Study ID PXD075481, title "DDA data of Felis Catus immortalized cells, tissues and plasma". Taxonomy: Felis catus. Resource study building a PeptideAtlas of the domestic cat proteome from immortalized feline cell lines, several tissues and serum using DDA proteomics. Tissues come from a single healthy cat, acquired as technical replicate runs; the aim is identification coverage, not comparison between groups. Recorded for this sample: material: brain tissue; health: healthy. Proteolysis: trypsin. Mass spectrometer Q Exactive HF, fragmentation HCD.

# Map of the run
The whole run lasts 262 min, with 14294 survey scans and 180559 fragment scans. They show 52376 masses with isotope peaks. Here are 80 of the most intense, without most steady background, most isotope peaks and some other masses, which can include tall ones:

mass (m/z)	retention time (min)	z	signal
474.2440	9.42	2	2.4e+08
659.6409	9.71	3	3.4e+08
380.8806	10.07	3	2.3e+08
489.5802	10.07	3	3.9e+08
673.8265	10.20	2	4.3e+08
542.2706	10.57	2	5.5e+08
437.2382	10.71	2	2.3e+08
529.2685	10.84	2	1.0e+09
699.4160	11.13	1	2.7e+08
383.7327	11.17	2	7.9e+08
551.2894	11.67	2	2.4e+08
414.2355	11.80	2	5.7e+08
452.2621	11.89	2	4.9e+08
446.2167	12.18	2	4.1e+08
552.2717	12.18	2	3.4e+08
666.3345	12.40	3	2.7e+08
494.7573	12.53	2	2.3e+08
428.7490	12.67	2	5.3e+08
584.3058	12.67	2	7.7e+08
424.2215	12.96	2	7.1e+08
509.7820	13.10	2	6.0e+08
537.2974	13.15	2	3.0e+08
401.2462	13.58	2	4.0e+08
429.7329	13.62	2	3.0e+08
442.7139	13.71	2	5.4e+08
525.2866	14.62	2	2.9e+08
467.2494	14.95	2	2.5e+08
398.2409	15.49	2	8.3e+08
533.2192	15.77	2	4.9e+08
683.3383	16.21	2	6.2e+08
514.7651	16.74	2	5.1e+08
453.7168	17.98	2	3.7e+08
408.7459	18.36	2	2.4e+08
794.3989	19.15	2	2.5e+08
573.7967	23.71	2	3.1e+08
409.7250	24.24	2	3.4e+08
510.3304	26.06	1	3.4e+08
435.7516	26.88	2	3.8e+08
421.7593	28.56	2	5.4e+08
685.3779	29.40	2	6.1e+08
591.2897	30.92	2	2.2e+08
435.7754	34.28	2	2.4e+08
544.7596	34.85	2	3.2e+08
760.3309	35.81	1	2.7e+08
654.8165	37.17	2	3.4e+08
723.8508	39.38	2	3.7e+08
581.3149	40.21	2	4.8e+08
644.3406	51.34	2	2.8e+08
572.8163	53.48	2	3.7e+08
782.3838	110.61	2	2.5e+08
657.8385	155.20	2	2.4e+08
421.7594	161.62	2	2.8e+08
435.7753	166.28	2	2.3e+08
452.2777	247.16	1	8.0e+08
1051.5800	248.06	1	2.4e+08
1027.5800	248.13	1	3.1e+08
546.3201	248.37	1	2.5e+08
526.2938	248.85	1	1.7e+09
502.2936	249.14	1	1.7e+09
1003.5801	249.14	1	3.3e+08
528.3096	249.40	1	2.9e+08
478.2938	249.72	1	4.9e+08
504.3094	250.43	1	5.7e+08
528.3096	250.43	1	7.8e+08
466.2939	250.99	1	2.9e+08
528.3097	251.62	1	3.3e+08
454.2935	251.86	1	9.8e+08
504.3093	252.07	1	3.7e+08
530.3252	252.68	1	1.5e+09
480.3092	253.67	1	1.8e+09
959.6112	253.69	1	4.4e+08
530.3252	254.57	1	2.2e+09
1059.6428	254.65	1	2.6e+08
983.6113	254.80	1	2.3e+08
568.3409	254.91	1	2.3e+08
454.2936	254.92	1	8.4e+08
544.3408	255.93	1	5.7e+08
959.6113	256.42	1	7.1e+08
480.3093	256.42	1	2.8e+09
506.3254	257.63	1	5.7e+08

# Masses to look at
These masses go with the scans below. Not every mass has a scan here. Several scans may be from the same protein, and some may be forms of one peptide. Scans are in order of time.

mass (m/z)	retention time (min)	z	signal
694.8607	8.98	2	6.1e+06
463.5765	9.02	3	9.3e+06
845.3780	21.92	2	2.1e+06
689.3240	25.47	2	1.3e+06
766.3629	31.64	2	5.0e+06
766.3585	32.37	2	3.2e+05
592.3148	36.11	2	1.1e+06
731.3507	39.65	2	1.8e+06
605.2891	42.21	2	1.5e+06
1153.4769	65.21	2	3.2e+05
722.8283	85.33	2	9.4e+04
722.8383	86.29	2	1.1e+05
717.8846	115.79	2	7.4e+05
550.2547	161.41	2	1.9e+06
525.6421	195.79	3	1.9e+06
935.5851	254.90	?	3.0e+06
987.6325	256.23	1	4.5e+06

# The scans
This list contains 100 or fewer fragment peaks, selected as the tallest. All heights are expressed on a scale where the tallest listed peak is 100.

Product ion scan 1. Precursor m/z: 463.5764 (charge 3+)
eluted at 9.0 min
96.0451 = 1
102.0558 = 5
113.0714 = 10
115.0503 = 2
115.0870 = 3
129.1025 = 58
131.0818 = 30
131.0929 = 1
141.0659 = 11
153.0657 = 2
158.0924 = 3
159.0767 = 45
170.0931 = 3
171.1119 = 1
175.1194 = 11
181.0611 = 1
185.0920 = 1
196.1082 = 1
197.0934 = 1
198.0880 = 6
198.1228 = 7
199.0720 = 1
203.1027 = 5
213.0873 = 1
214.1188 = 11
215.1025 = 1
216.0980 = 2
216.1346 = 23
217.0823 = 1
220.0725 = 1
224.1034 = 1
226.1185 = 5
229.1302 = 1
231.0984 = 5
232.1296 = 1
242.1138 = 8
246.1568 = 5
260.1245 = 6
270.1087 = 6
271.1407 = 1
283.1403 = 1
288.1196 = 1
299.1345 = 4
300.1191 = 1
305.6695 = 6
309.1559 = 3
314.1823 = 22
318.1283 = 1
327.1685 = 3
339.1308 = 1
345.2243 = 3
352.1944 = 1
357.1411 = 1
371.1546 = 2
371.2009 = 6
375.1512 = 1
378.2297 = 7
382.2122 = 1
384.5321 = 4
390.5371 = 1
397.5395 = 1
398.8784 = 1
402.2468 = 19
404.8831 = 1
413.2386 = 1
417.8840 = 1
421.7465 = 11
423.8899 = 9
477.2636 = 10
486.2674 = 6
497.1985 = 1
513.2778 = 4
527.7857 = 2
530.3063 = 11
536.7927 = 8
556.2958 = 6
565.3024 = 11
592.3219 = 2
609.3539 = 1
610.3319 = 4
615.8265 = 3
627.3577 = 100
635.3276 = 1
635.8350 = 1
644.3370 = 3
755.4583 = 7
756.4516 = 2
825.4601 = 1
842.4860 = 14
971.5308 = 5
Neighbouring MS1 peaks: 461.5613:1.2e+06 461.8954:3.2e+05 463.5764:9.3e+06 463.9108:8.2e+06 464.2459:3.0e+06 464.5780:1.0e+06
Peak identities: 175.12 = y1, 246.16 = y2, 345.22 = y3, 402.25 = y4, 530.31 = y5, 627.36 = y6, 314.18 = y6²⁺, 755.46 = y7, 378.23 = y7²⁺, 842.49 = y8, 421.75 = y8²⁺, 971.53 = y9, 486.27 = y9²⁺, 536.79 = y10²⁺, 565.30 = y11²⁺, 615.83 = y12²⁺, 644.34 = y13²⁺, 159.08 = b2, 260.12 = b3, 158.09 = y1-NH3, 229.13 = y2-NH3, 513.28 = y5-NH3, 610.33 = y6-NH3, 305.67 = y6-NH3²⁺, 825.46 = y8-NH3, 477.26 = y9-H2O²⁺, 527.79 = y10-H2O²⁺, 556.30 = y11-H2O²⁺, 635.33 = y13-H2O²⁺, 141.07 = b2-H2O, 242.11 = b3-H2O, 299.13 = b4-H2O, 131.08 = a2, 232.13 = a3, 171.11 = int. VA, 198.09 = int. GTG-H2O, 198.12 = int. PQ-CO, 199.07 = int. ES-H2O, 203.10 = int. TE-CO, 213.09 = int. TE-H2O, 216.10 = int. GTG, 216.13 = int. SK, 217.08 = int. ES, 226.12 = int. PQ, 231.10 = int. TE, 270.11 = int. GTE-H2O, 283.14 = int. PQG, 288.12 = int. GTE, 300.12 = int. TES-H2O, 318.13 = int. TES, 375.15 = int. GTES, 382.21 = int. PQGV, 102.06 = imm(E), 635.84 = y13-H2O²⁺ 13C
Candidate: TGTGTESKPQGVAR, 0.99
From: Ankyrin 2 (ANK2, A0ABI7XZ37)

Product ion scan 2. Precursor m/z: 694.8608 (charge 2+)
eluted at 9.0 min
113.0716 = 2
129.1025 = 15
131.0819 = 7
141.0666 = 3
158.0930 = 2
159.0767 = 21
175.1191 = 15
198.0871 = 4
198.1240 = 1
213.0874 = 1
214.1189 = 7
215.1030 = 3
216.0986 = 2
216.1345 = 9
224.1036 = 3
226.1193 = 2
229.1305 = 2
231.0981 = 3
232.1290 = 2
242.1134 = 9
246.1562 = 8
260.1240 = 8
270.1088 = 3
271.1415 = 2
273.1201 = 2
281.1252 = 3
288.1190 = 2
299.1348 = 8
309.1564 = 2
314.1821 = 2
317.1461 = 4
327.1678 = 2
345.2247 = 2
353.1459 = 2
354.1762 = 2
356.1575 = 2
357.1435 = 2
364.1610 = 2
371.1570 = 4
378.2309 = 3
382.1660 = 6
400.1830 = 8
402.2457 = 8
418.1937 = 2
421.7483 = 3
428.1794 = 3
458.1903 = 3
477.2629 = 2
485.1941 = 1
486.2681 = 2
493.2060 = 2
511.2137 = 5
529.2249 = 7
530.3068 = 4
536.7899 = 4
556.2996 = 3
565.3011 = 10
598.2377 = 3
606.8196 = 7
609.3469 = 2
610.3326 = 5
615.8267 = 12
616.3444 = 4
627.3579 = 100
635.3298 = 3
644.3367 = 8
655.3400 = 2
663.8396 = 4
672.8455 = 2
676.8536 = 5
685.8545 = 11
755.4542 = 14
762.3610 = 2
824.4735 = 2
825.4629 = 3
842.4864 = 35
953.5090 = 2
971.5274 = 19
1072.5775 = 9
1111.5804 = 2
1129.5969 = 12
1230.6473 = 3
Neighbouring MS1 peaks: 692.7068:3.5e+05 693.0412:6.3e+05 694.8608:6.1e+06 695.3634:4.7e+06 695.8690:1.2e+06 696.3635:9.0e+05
The same neutral mass as scan 1, in a different charge state and at about the same time. Shared peaks include scan 1's y8, y8²⁺, y9, y9²⁺, y10²⁺, y11²⁺, y12²⁺ and y13²⁺.
Peak identities: 175.12 = y1, 246.16 = y2, 345.22 = y3, 402.25 = y4, 530.31 = y5, 627.36 = y6, 755.45 = y7, 378.23 = y7²⁺, 842.49 = y8, 421.75 = y8²⁺, 971.53 = y9, 486.27 = y9²⁺, 1072.58 = y10, 536.79 = y10²⁺, 1129.60 = y11, 565.30 = y11²⁺, 1230.65 = y12, 615.83 = y12²⁺, 644.34 = y13²⁺, 159.08 = b2, 260.12 = b3, 317.15 = b4, 418.19 = b5, 762.36 = b8, 158.09 = y1-NH3, 229.13 = y2-NH3, 610.33 = y6-NH3, 824.47 = y8-H2O, 825.46 = y8-NH3, 953.51 = y9-H2O, 477.26 = y9-H2O²⁺, 1111.58 = y11-H2O, 556.30 = y11-H2O²⁺, 606.82 = y12-H2O²⁺, 635.33 = y13-H2O²⁺, 141.07 = b2-H2O, 242.11 = b3-H2O, 299.13 = b4-H2O, 400.18 = b5-H2O, 529.22 = b6-H2O, 131.08 = a2, 232.13 = a3, 685.85 = p-H2O²⁺, 198.09 = int. GTG-H2O, 198.12 = int. PQ-CO, 213.09 = int. TE-H2O, 216.10 = int. GTG, 216.13 = int. SK, 226.12 = int. PQ, 231.10 = int. TE, 270.11 = int. GTE-H2O, 288.12 = int. GTE
Candidate: TGTGTESKPQGVAR, 0.99
From: Ankyrin 2 (ANK2, A0ABI7XZ37)

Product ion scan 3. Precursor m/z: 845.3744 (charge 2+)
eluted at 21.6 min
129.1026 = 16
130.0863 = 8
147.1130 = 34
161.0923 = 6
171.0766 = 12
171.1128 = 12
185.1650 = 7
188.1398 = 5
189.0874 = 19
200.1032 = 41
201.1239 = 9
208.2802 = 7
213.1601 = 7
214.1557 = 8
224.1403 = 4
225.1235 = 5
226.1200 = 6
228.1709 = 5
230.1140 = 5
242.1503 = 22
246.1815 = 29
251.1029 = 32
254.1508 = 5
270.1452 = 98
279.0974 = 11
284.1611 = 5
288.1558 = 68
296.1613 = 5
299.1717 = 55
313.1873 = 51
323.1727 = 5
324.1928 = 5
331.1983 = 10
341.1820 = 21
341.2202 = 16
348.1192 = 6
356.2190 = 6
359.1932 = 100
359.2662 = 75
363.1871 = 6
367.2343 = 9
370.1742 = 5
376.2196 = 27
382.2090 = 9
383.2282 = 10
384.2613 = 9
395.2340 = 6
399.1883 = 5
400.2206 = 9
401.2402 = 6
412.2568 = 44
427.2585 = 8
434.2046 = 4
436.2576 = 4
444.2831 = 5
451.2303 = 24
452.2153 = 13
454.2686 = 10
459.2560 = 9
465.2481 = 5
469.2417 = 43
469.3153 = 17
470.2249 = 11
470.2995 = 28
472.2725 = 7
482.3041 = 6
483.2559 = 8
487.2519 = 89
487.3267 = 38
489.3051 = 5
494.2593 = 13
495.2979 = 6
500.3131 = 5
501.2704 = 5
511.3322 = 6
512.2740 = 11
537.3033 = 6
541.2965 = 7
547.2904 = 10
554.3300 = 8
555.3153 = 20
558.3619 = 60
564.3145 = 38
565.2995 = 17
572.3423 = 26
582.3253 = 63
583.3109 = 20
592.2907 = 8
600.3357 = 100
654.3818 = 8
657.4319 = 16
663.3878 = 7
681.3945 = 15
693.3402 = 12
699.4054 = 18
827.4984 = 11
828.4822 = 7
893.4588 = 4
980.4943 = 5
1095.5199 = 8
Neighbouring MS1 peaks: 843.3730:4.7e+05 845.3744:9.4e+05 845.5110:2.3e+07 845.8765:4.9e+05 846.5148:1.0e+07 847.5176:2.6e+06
Peak identities: 147.11 = y1, 363.19 = y3, 592.29 = y5, 693.34 = y6, 893.46 = y8, 980.49 = y9, 1095.52 = y10, 279.10 = b2, 129.10 = y1-H2O, 130.09 = y1-NH3, 348.12 = b3-H2O, 251.10 = a2
Candidate: DYSTQDSSITTQTDK, 0.90
From: Ankyrin 2 (ANK2, A0ABI7XZ37)

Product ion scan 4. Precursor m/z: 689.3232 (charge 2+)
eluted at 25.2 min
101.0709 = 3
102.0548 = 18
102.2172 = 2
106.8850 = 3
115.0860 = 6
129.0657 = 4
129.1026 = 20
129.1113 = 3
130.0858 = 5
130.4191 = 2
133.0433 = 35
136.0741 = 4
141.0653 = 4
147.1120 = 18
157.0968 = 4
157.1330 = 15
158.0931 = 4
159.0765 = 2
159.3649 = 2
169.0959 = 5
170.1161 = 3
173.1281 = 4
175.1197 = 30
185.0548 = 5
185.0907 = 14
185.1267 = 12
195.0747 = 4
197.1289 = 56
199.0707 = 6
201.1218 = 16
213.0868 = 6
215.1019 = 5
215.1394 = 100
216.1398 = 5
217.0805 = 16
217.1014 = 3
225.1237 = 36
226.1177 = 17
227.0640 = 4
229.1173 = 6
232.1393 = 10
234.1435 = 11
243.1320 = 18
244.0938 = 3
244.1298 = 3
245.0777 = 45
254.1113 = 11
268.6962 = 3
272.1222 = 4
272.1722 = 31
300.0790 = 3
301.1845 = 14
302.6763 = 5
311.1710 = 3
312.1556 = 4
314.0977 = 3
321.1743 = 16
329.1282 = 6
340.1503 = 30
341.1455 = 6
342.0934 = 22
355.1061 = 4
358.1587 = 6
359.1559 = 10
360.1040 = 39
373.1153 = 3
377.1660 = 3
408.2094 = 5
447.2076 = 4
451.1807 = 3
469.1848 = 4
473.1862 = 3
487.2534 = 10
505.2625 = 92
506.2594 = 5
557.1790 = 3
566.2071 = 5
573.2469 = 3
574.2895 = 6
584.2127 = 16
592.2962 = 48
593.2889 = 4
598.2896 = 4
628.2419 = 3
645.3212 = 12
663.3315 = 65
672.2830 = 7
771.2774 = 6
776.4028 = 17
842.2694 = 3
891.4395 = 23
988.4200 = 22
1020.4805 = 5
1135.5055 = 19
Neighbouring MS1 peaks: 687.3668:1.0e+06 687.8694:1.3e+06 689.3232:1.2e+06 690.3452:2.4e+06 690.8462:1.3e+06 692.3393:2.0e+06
Peak identities: 147.11 = y1, 234.14 = y2, 321.17 = y3, 408.21 = y4, 505.26 = y5, 592.30 = y6, 663.33 = y7, 776.40 = y8, 891.44 = y9, 1020.48 = y10, 1135.51 = y11, 243.13 = b2, 358.16 = b3, 129.10 = y1-H2O, 130.09 = y1-NH3, 487.25 = y5-H2O, 574.29 = y6-H2O, 645.32 = y7-H2O, 225.12 = b2-H2O, 340.15 = b3-H2O, 469.18 = b4-H2O, 584.21 = b5-H2O, 102.05 = a1, 215.14 = a2, 141.07 = int. AS-H2O, 157.10 = int. SP-CO, 157.13 = int. IA-CO, 159.08 = int. AS, 185.09 = int. SP, 185.13 = int. IA, 201.12 = int. LD-CO, 217.08 = int. DE-CO, 227.06 = int. DE-H2O, 229.12 = int. LD, 245.08 = int. DE, 254.11 = int. SPS-H2O, 272.12 = int. SPS, 342.09 = int. DED-H2O, 359.16 = int. SPSS, 360.10 = int. DED, 473.19 = int. LDED
Candidate: ELDEDIASPSSSK, 0.99
From: Ankyrin 2 (ANK2, A0ABI7XZ37)

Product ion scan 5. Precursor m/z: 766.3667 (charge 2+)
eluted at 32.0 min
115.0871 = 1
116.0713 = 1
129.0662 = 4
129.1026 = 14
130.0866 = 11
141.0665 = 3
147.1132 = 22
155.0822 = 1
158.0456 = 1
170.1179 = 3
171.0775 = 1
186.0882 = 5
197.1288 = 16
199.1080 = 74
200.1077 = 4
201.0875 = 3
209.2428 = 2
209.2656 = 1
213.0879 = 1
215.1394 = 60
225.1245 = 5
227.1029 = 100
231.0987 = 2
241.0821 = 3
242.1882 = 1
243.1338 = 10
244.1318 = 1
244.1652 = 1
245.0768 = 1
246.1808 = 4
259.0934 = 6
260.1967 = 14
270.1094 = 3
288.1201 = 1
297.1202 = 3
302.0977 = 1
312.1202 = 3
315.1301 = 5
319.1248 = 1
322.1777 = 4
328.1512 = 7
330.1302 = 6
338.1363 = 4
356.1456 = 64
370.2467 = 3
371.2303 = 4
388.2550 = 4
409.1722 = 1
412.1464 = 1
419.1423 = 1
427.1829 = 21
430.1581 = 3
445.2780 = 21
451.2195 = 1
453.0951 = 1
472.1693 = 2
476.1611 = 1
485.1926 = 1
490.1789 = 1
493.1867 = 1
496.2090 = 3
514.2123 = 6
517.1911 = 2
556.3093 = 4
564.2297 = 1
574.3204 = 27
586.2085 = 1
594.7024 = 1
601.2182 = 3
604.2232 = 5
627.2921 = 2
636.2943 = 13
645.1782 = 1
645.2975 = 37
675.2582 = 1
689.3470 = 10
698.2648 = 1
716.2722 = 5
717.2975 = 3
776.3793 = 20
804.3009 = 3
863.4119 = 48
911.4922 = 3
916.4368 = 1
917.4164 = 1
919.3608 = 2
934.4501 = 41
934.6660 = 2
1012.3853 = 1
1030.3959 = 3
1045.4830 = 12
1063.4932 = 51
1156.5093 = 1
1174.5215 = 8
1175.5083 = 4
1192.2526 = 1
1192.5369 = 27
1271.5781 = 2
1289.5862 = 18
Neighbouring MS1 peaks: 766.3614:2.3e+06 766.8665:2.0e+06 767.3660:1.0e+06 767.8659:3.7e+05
Peak identities: 147.11 = y1, 260.20 = y2, 388.26 = y3, 445.28 = y4, 574.32 = y5, 689.35 = y6, 776.38 = y7, 863.41 = y8, 934.45 = y9, 1063.49 = y10, 1192.54 = y11, 1289.59 = y12, 645.30 = y12²⁺, 243.13 = b2, 129.10 = y1-H2O, 130.09 = y1-NH3, 242.19 = y2-H2O, 370.25 = y3-H2O, 371.23 = y3-NH3, 556.31 = y5-H2O, 916.44 = y9-H2O, 917.42 = y9-NH3, 1045.48 = y10-H2O, 1174.52 = y11-H2O, 1175.51 = y11-NH3, 1271.58 = y12-H2O, 636.29 = y12-H2O²⁺, 225.12 = b2-H2O, 322.18 = b3-H2O, 451.22 = b4-H2O, 215.14 = a2, 186.09 = int. GQ, 199.11 = int. PE-CO, 201.09 = int. EA, 227.10 = int. PE, 231.10 = int. EE-CO, 241.08 = int. EE-H2O, 245.08 = int. DE, 259.09 = int. EE, 270.11 = int. EAS-H2O, 288.12 = int. EAS, 297.12 = int. EGQ-H2O, 302.10 = int. DEG, 312.12 = int. EEA-H2O, 315.13 = int. EGQ, 330.13 = int. EEA, 338.14 = int. PEE-H2O, 356.15 = int. PEE, 419.14 = int. SSDE, 427.18 = int. PEEA, 430.16 = int. DEGQ, 514.21 = int. PEEAS
Candidate: ELPEEASSDEGQLK, 0.99
From: Ankyrin 2 (ANK2, A0ABI7XZ37)

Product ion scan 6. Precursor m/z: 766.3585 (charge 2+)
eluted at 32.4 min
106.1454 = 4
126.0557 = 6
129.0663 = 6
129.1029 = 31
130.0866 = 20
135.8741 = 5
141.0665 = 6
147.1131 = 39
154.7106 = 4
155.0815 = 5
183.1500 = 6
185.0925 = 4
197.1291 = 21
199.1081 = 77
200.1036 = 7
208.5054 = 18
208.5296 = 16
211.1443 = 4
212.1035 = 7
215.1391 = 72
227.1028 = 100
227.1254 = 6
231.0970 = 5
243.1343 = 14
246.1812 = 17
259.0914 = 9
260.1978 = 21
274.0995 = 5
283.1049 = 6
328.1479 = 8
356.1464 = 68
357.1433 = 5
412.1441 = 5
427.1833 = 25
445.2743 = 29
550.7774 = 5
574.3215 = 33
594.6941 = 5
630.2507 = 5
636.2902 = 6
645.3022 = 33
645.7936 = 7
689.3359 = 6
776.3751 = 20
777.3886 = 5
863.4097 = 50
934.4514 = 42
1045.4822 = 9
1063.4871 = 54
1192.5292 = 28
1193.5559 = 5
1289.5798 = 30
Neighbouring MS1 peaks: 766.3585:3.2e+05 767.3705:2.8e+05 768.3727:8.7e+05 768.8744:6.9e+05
The same precursor as scan 5 and at about the same time. Recurring here: scan 5's y6, y7, y8, y9, y10, y11, y12 and y12²⁺.
Peak identities: 147.11 = y1, 260.20 = y2, 445.27 = y4, 574.32 = y5, 689.34 = y6, 776.38 = y7, 863.41 = y8, 934.45 = y9, 1063.49 = y10, 1192.53 = y11, 1289.58 = y12, 645.30 = y12²⁺, 243.13 = b2, 129.10 = y1-H2O, 130.09 = y1-NH3, 1045.48 = y10-H2O, 636.29 = y12-H2O²⁺, 215.14 = a2, 183.15 = int. LP-CO, 199.11 = int. PE-CO, 211.14 = int. LP, 227.10 = int. PE, 231.10 = int. EE-CO, 259.09 = int. EE, 356.15 = int. PEE, 427.18 = int. PEEA
Candidate: ELPEEASSDEGQLK, 0.99
From: Ankyrin 2 (ANK2, A0ABI7XZ37)

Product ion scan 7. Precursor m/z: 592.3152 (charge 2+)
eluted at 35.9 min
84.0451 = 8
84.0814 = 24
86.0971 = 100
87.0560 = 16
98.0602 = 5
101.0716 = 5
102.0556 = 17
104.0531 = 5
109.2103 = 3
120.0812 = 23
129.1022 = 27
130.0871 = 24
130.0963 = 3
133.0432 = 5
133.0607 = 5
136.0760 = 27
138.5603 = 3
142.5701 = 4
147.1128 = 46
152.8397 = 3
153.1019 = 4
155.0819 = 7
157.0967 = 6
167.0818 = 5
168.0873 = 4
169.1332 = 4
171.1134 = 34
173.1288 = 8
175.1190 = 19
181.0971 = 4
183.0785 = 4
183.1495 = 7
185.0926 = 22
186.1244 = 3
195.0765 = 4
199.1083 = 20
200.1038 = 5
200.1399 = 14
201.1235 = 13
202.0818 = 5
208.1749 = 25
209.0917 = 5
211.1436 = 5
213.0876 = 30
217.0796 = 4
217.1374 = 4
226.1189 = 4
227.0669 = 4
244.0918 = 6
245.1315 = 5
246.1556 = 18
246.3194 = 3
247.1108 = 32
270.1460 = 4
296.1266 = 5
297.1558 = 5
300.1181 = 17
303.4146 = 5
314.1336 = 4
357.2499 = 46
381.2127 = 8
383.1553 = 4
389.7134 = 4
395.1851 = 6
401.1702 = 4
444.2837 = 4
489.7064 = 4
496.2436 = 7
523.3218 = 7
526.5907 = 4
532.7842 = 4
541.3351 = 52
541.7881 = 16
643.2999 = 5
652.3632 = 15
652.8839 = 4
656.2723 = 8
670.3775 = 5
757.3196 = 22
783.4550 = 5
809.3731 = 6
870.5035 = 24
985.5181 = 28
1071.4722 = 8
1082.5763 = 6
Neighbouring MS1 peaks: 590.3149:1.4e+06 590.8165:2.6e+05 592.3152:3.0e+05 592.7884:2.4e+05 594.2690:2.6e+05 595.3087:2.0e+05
Peak identities: 147.11 = y1, 357.25 = y3, 444.28 = y4, 541.34 = y5, 670.38 = y6, 783.46 = y7, 870.50 = y8, 985.52 = y9, 1082.58 = y10, 541.79 = y10²⁺, 199.11 = b2, 314.13 = b3, 401.17 = b4, 643.30 = b6, 129.10 = y1-H2O, 130.09 = y1-NH3, 523.32 = y5-H2O, 652.36 = y6-H2O, 532.78 = y10-H2O²⁺, 181.10 = b2-H2O, 296.13 = b3-H2O, 383.16 = b4-H2O, 496.24 = b5-H2O, 809.37 = b8-H2O, 171.11 = a2, 157.10 = int. PS-CO, 167.08 = int. PS-H2O, 173.13 = int. SL-CO, 183.15 = int. PL-CO, 185.09 = int. PS, 201.12 = int. SL, 211.14 = int. PL, 213.09 = int. PD, 300.12 = int. PDS, 84.05 = imm(E-H2O), 84.08 = imm(K-NH3), 86.10 = imm(L/I), 102.06 = imm(E)
Candidate: TPDSLEPSPLK, 0.99
From: Ankyrin 2 (ANK2, A0ABI7XZ37)

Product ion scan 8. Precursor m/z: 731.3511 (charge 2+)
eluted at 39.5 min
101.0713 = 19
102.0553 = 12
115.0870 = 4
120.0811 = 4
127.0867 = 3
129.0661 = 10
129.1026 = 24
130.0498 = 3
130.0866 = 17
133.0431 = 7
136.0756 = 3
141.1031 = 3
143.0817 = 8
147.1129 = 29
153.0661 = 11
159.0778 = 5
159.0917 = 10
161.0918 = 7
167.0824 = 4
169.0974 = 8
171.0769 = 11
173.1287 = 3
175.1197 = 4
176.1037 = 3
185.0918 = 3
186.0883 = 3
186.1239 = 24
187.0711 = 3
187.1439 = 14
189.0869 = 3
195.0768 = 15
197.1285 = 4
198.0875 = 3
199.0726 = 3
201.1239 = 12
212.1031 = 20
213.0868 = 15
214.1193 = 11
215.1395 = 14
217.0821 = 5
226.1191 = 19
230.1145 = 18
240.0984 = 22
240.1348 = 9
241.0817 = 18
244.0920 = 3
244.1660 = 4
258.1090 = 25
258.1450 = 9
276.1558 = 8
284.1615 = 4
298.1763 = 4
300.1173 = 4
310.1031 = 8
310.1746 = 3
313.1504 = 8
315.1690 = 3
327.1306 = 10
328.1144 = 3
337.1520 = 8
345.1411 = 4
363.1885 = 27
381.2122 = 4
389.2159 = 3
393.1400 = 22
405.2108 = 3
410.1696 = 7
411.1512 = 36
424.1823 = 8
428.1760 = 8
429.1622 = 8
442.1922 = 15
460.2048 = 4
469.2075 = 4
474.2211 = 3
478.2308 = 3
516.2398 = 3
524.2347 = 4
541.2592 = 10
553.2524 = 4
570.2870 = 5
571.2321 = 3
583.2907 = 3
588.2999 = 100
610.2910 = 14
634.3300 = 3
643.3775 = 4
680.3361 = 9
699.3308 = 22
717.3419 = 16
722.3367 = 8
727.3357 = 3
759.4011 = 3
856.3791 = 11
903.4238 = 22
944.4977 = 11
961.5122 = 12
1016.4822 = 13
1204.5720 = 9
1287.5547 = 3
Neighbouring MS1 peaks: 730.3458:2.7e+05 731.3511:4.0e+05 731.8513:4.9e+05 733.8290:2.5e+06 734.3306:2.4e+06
Peak identities: 147.11 = y1, 276.16 = y2, 363.19 = y3, 588.30 = y5, 717.34 = y6, 903.42 = y7, 258.11 = b2, 345.14 = b3, 129.10 = y1-H2O, 130.09 = y1-NH3, 258.15 = y2-H2O, 474.22 = y4-NH3, 570.29 = y5-H2O, 699.33 = y6-H2O, 240.10 = b2-H2O, 241.08 = b2-NH3, 327.13 = b3-H2O, 328.11 = b3-NH3, 428.18 = b4-H2O, 429.16 = b4-NH3, 541.26 = b5-H2O, 727.34 = b6-H2O, 856.38 = b7-H2O, 101.07 = a1, 230.11 = a2, 722.34 = p-H2O²⁺, 161.09 = int. ST-CO, 171.08 = int. ST-H2O, 187.14 = int. TL-CO, 189.09 = int. ST, 197.13 = int. TL-H2O, 199.07 = int. ES-H2O, 215.14 = int. TL, 217.08 = int. ES, 226.12 = int. PQ, 313.15 = int. PQS, 442.19 = int. EPQS, 102.06 = imm(E), 159.09 = imm(W)
Candidate: QESTLWEPQSEK, 0.99
From: Ankyrin 2 (ANK2, A0ABI7XZ37)

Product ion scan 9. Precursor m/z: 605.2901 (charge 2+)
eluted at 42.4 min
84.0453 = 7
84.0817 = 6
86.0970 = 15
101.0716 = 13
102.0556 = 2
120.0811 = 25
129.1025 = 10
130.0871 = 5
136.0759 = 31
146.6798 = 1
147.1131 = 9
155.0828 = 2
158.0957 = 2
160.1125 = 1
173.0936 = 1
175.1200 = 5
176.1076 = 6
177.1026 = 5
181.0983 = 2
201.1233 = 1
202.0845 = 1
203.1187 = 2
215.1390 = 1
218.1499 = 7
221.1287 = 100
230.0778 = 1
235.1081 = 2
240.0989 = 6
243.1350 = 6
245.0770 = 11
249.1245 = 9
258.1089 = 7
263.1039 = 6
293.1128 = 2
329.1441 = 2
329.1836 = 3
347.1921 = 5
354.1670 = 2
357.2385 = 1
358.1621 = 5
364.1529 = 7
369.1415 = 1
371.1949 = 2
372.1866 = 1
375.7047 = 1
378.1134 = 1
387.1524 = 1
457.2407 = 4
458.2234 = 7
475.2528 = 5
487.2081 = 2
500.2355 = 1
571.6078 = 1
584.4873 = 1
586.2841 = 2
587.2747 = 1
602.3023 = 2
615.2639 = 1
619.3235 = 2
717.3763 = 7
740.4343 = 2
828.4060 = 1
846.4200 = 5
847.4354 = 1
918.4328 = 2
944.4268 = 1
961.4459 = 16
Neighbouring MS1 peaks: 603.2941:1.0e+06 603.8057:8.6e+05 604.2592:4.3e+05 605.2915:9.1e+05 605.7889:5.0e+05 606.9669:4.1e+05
Peak identities: 147.11 = y1, 218.15 = y2, 347.19 = y3, 475.25 = y4, 717.38 = y6, 846.42 = y7, 961.45 = y8, 249.12 = b2, 364.15 = b3, 129.10 = y1-H2O, 130.09 = y1-NH3, 201.12 = y2-NH3, 329.18 = y3-H2O, 457.24 = y4-H2O, 458.22 = y4-NH3, 586.28 = y5-H2O, 587.27 = y5-NH3, 828.41 = y7-H2O, 944.43 = y8-NH3, 221.13 = a2, 215.14 = int. EL-CO, 235.11 = int. FD-CO, 240.10 = int. EQ-H2O, 243.14 = int. EL, 245.08 = int. DE, 258.11 = int. EQ, 263.10 = int. FD, 329.14 = int. QEA, 358.16 = int. DEL, 369.14 = int. EQE-H2O, 371.19 = int. LEQ, 387.15 = int. EQE, 500.24 = int. ELEQ, 84.05 = imm(E-H2O), 84.08 = imm(K-NH3), 86.10 = imm(L/I), 101.07 = imm(Q), 102.06 = imm(E), 120.08 = imm(F)
Candidate: TFDELEQEAK, 0.99
From: Ankyrin 2 (ANK2, A0ABI7XZ37)

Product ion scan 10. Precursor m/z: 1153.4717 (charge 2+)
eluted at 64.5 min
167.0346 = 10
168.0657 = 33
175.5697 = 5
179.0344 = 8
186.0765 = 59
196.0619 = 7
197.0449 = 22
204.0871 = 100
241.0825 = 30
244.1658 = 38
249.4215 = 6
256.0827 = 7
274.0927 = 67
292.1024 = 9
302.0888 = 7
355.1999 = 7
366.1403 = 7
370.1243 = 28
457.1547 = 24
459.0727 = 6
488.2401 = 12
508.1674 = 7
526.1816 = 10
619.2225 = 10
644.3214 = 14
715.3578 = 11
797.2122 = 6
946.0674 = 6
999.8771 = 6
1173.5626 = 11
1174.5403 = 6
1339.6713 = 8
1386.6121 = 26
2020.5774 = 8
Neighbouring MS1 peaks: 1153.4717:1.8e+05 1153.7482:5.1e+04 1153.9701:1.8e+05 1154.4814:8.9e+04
Peak identities: 244.17 = y2, 488.24 = y4, 644.32 = y6, 715.36 = y7, 1174.54 = y11, 1386.61 = y13, 241.08 = b2, 370.12 = b3, 457.15 = b4, 355.20 = y3-H2O, 526.18 = b5-H2O
Candidate: (pyro)-QEESSSSSDPDADC(cam)LAGVDEPK, 0.90
From: Ankyrin 2 (ANK2, A0ABI7XZ37)

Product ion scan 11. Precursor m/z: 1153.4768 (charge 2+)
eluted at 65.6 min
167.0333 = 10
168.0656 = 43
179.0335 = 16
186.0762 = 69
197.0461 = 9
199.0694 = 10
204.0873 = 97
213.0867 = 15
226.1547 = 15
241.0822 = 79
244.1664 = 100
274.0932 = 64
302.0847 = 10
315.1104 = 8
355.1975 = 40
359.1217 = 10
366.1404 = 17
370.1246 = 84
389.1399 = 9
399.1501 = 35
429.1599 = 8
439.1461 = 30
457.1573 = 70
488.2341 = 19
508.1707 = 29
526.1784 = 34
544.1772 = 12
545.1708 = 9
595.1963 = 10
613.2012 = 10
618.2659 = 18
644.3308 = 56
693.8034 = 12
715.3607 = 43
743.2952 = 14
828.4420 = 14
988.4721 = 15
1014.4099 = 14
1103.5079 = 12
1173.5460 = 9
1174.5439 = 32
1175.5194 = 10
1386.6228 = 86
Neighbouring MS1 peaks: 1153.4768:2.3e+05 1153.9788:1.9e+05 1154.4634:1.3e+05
The same precursor as scan 10. The peaks in common include scan 10's b3, b4, y2, y4, y6, y7, y11 and y13.
Peak identities: 244.17 = y2, 488.23 = y4, 644.33 = y6, 715.36 = y7, 828.44 = y8, 988.47 = y9, 1103.51 = y10, 1174.54 = y11, 1386.62 = y13, 693.80 = y13²⁺, 241.08 = b2, 370.12 = b3, 457.16 = b4, 226.15 = y2-H2O, 355.20 = y3-H2O, 439.15 = b4-H2O, 526.18 = b5-H2O, 613.20 = b6-H2O, 213.09 = a2, 429.16 = a4, 399.15 = int. DPDA
Candidate: (pyro)-QEESSSSSDPDADC(cam)LAGVDEPK, 0.99
From: Ankyrin 2 (ANK2, A0ABI7XZ37)

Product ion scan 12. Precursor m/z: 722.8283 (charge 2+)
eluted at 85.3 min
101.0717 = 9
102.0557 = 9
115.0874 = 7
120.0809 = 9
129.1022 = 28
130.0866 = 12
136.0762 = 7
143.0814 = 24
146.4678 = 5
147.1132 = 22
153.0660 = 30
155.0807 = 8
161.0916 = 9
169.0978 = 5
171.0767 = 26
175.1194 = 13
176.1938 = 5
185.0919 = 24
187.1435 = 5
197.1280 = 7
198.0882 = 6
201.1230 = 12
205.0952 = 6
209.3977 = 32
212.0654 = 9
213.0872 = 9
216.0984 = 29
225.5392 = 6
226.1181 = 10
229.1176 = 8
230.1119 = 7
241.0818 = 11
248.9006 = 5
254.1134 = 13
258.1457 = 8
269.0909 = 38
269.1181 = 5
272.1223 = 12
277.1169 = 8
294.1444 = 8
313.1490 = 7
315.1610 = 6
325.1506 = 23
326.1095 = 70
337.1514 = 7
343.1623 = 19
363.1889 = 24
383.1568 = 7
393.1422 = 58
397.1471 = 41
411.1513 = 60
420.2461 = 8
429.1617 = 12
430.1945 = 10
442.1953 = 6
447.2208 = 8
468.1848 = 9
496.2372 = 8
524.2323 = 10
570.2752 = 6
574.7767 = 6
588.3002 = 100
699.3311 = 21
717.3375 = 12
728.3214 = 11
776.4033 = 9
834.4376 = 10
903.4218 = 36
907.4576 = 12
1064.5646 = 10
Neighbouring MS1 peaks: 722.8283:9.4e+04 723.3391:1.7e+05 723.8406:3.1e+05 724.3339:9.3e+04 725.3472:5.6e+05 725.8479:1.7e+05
Relative to scan 8, the neutral mass is about 17.05 Da lighter. The peaks in common include that scan's y1, y3, y5, y6 and y7.
Peak identities: 147.11 = y1, 363.19 = y3, 588.30 = y5, 717.34 = y6, 903.42 = y7, 241.08 = b2, 429.16 = b4, 728.32 = b6, 129.10 = y1-H2O, 130.09 = y1-NH3, 258.15 = y2-H2O, 699.33 = y6-H2O, 411.15 = b4-H2O, 524.23 = b5-H2O, 213.09 = a2, 313.15 = int. PQS, 442.20 = int. EPQS, 101.07 = imm(Q), 102.06 = imm(E)
Candidate: (pyro)-QESTLWEPQSEK, 0.99
From: Ankyrin 2 (ANK2, A0ABI7XZ37)

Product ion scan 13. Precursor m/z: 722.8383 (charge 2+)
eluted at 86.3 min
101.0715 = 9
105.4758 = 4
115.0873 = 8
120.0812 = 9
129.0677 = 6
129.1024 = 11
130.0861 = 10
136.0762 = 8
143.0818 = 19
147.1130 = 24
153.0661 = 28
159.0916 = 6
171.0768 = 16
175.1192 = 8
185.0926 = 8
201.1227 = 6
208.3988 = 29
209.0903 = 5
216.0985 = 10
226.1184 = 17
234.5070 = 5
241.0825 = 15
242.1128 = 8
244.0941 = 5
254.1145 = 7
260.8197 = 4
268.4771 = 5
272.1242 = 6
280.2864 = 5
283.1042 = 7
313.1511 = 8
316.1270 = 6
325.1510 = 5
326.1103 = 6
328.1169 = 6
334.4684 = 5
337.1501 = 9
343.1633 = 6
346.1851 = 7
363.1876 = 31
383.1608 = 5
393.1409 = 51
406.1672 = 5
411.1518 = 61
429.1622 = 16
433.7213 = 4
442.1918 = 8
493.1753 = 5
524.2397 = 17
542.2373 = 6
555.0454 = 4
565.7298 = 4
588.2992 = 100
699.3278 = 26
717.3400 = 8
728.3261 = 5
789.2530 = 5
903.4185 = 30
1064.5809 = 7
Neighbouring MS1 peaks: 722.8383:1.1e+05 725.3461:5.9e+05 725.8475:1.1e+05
Same precursor as scan 12. Shared peaks include that scan's b2, b4, b6, y1, y3, y5, y6 and y7.
Peak identities: 147.11 = y1, 363.19 = y3, 588.30 = y5, 717.34 = y6, 903.42 = y7, 241.08 = b2, 328.12 = b3, 429.16 = b4, 728.33 = b6, 129.10 = y1-H2O, 130.09 = y1-NH3, 699.33 = y6-H2O, 411.15 = b4-H2O, 524.24 = b5-H2O, 216.10 = int. QS, 226.12 = int. PQ, 313.15 = int. PQS, 316.13 = int. WE, 442.19 = int. EPQS, 101.07 = imm(Q), 159.09 = imm(W)
Candidate: (pyro)-QESTLWEPQSEK, 0.99
From: Ankyrin 2 (ANK2, A0ABI7XZ37)

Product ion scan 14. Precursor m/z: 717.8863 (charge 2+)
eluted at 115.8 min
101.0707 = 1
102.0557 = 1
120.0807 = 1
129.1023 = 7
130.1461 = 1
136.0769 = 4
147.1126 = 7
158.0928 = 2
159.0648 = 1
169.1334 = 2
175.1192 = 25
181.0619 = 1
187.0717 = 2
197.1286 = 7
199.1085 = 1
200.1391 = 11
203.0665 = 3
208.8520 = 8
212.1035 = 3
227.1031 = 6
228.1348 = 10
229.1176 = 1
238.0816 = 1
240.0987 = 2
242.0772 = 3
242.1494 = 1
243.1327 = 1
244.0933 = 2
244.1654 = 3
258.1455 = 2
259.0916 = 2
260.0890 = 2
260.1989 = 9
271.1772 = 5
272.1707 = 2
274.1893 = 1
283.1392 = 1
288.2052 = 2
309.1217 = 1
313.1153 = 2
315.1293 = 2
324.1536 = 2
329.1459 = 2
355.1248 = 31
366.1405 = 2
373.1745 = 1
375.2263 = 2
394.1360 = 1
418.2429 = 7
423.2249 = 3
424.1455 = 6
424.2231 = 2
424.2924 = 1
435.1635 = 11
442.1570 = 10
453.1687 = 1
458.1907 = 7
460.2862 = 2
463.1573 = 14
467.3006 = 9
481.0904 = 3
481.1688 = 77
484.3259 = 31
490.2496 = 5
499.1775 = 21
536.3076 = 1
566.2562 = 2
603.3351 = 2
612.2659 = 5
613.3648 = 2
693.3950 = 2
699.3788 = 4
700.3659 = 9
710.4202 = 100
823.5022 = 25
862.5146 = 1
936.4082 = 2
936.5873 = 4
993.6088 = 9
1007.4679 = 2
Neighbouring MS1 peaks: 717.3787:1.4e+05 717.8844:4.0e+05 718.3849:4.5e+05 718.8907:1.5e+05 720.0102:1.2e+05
Peak identities: 175.12 = y1, 288.21 = y2, 484.33 = y4, 613.36 = y5, 710.42 = y6, 823.50 = y7, 936.59 = y8, 993.61 = y9, 240.10 = b3, 355.12 = b4, 442.16 = b5, 499.18 = b6, 612.27 = b7, 158.09 = y1-NH3, 271.18 = y2-NH3, 467.30 = y4-NH3, 693.40 = y6-NH3, 460.29 = y8-NH3²⁺, 424.15 = b5-H2O, 481.17 = b6-H2O, 212.10 = a3, 169.13 = int. PV-CO, 187.07 = int. AD, 197.13 = int. PV, 199.11 = int. PE-CO, 203.07 = int. DS, 227.10 = int. PE, 242.08 = int. DSG-H2O, 244.09 = int. GAD, 258.15 = int. SGL, 260.09 = int. DSG, 324.15 = int. PEP, 373.17 = int. DSGL, 423.22 = int. PEPV, 536.31 = int. PEPVI, 101.07 = imm(Q), 102.06 = imm(E)
Candidate: (pyro)-QGADSGLIPEPVIR, 0.99
From: Ankyrin 2 (ANK2, A0ABI7XZ37)

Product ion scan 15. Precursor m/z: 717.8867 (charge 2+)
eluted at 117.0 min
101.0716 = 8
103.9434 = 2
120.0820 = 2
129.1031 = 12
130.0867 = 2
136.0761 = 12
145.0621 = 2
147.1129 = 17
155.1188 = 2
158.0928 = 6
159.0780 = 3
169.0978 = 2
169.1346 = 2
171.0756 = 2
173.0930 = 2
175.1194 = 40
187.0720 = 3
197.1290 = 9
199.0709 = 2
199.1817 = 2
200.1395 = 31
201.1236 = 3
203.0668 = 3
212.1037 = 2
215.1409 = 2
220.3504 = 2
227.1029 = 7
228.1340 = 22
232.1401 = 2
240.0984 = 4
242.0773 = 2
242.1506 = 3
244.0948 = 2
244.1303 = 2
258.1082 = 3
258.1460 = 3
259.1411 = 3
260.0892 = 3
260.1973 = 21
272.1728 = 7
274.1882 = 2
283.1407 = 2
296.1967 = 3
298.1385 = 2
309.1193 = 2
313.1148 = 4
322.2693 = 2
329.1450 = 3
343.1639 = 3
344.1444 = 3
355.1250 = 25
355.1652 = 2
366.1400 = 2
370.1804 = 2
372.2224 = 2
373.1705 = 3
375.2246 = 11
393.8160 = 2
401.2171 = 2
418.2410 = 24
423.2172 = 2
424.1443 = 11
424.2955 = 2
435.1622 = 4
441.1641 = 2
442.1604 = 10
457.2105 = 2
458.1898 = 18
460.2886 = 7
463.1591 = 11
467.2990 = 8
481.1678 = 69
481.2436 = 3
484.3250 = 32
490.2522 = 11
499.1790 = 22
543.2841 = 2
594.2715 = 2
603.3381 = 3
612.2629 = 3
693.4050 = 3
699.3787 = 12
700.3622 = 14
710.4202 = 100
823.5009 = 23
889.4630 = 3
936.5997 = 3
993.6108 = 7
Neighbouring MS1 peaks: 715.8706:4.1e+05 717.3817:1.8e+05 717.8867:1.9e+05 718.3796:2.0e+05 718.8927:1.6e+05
The same precursor as scan 14. The peaks in common include that scan's b5, b6, b7, y1, y4, y6, y7 and y9.
Peak identities: 175.12 = y1, 484.33 = y4, 710.42 = y6, 823.50 = y7, 993.61 = y9, 240.10 = b3, 355.13 = b4, 442.16 = b5, 499.18 = b6, 612.26 = b7, 158.09 = y1-NH3, 467.30 = y4-NH3, 460.29 = y8-NH3²⁺, 424.14 = b5-H2O, 481.17 = b6-H2O, 212.10 = a3, 145.06 = int. SG, 159.08 = int. AD-CO, 169.13 = int. PV-CO, 187.07 = int. AD, 197.13 = int. PV, 203.07 = int. DS, 227.10 = int. PE, 242.08 = int. DSG-H2O, 244.09 = int. GAD, 258.15 = int. SGL, 260.09 = int. DSG, 373.17 = int. DSGL, 101.07 = imm(Q)
Candidate: (pyro)-QGADSGLIPEPVIR, 0.99
From: Ankyrin 2 (ANK2, A0ABI7XZ37)

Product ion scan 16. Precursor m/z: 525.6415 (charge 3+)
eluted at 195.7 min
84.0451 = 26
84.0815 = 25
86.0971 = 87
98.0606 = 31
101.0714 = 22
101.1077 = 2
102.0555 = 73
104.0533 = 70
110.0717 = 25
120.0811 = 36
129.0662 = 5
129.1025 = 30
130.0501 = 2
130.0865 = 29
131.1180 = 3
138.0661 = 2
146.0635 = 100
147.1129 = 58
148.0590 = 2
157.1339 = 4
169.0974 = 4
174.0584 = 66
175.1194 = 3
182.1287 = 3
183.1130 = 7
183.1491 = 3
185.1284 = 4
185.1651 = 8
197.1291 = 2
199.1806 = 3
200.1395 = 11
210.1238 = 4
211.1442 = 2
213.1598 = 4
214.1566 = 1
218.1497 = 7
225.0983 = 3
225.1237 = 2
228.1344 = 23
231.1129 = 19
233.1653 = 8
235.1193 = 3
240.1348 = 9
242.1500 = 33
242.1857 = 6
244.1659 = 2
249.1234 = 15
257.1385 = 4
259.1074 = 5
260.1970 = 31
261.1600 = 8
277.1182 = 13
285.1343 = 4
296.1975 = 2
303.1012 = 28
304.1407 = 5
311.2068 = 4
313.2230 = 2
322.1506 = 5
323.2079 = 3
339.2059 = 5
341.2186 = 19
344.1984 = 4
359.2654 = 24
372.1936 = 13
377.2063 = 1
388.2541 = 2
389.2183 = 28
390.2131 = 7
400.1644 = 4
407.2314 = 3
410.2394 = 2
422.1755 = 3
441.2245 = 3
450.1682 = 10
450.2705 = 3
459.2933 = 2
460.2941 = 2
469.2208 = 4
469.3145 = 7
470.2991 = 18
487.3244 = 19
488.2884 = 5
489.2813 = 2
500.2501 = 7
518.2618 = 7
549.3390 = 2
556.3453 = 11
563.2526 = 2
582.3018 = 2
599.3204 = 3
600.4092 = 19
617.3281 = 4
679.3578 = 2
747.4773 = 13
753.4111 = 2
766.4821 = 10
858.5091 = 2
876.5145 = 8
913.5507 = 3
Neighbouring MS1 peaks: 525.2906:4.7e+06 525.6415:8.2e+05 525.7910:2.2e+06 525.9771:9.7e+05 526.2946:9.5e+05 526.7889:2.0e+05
Peak identities: 147.11 = y1, 218.15 = y2, 388.25 = y4, 459.29 = y5, 556.35 = y6, 766.48 = y8, 913.55 = y9, 129.07 = b2, 228.13 = b3, 341.22 = b4, 129.10 = y1-H2O, 130.09 = y1-NH3, 210.12 = b3-H2O, 323.21 = b4-H2O, 101.07 = a2, 200.14 = a3, 313.22 = a4, 240.13 = int. PAA, 242.15 = int. AAV, 304.14 = int. PSH-H2O, 322.15 = int. PSH, 410.24 = int. PAAVA, 450.27 = int. PLPAA, 469.22 = int. PSHF, 549.34 = int. PLPAAV, 679.36 = int. PSHFPL, 84.08 = imm(K-NH3), 86.10 = imm(L/I), 101.11 = imm(K), 110.07 = imm(H), 120.08 = imm(F)
Candidate: AGVLPSHFPLPAAVAK, 0.99
From: Ankyrin 2 (ANK2, A0ABI7XZ37)

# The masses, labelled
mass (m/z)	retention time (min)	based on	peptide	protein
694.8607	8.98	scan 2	TGTGTESKPQGVAR	ANK2
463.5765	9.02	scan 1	TGTGTESKPQGVAR	ANK2
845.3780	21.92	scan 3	DYSTQDSSITTQTDK	ANK2
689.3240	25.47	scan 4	ELDEDIASPSSSK	ANK2
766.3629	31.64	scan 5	ELPEEASSDEGQLK	ANK2
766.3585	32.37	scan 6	ELPEEASSDEGQLK	ANK2
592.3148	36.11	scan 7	TPDSLEPSPLK	ANK2
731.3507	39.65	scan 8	QESTLWEPQSEK	ANK2
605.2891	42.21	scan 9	TFDELEQEAK	ANK2
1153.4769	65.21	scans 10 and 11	(pyro)-QEESSSSSDPDADC(cam)LAGVDEPK	ANK2
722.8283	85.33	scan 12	(pyro)-QESTLWEPQSEK	ANK2
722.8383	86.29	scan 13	(pyro)-QESTLWEPQSEK	ANK2
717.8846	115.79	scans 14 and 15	(pyro)-QGADSGLIPEPVIR	ANK2
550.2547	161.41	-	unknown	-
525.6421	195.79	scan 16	AGVLPSHFPLPAAVAK	ANK2
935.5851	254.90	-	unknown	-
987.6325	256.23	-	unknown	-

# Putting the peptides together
- Scans 1, 2, 3, 4, 5, 6, 7, 8, 9, 10, 11, 12, 13, 14, 15 and 16: 10 peptides of Ankyrin 2 (ANK2, A0ABI7XZ37). These scans cover residues 2371-2384, 2422-2435, 2482-2492, 2511-2526, 2628-2637, 2648-2669, 2706-2719, 2891-2903, 2919-2933 and 3028-3039 of its 4077 residues.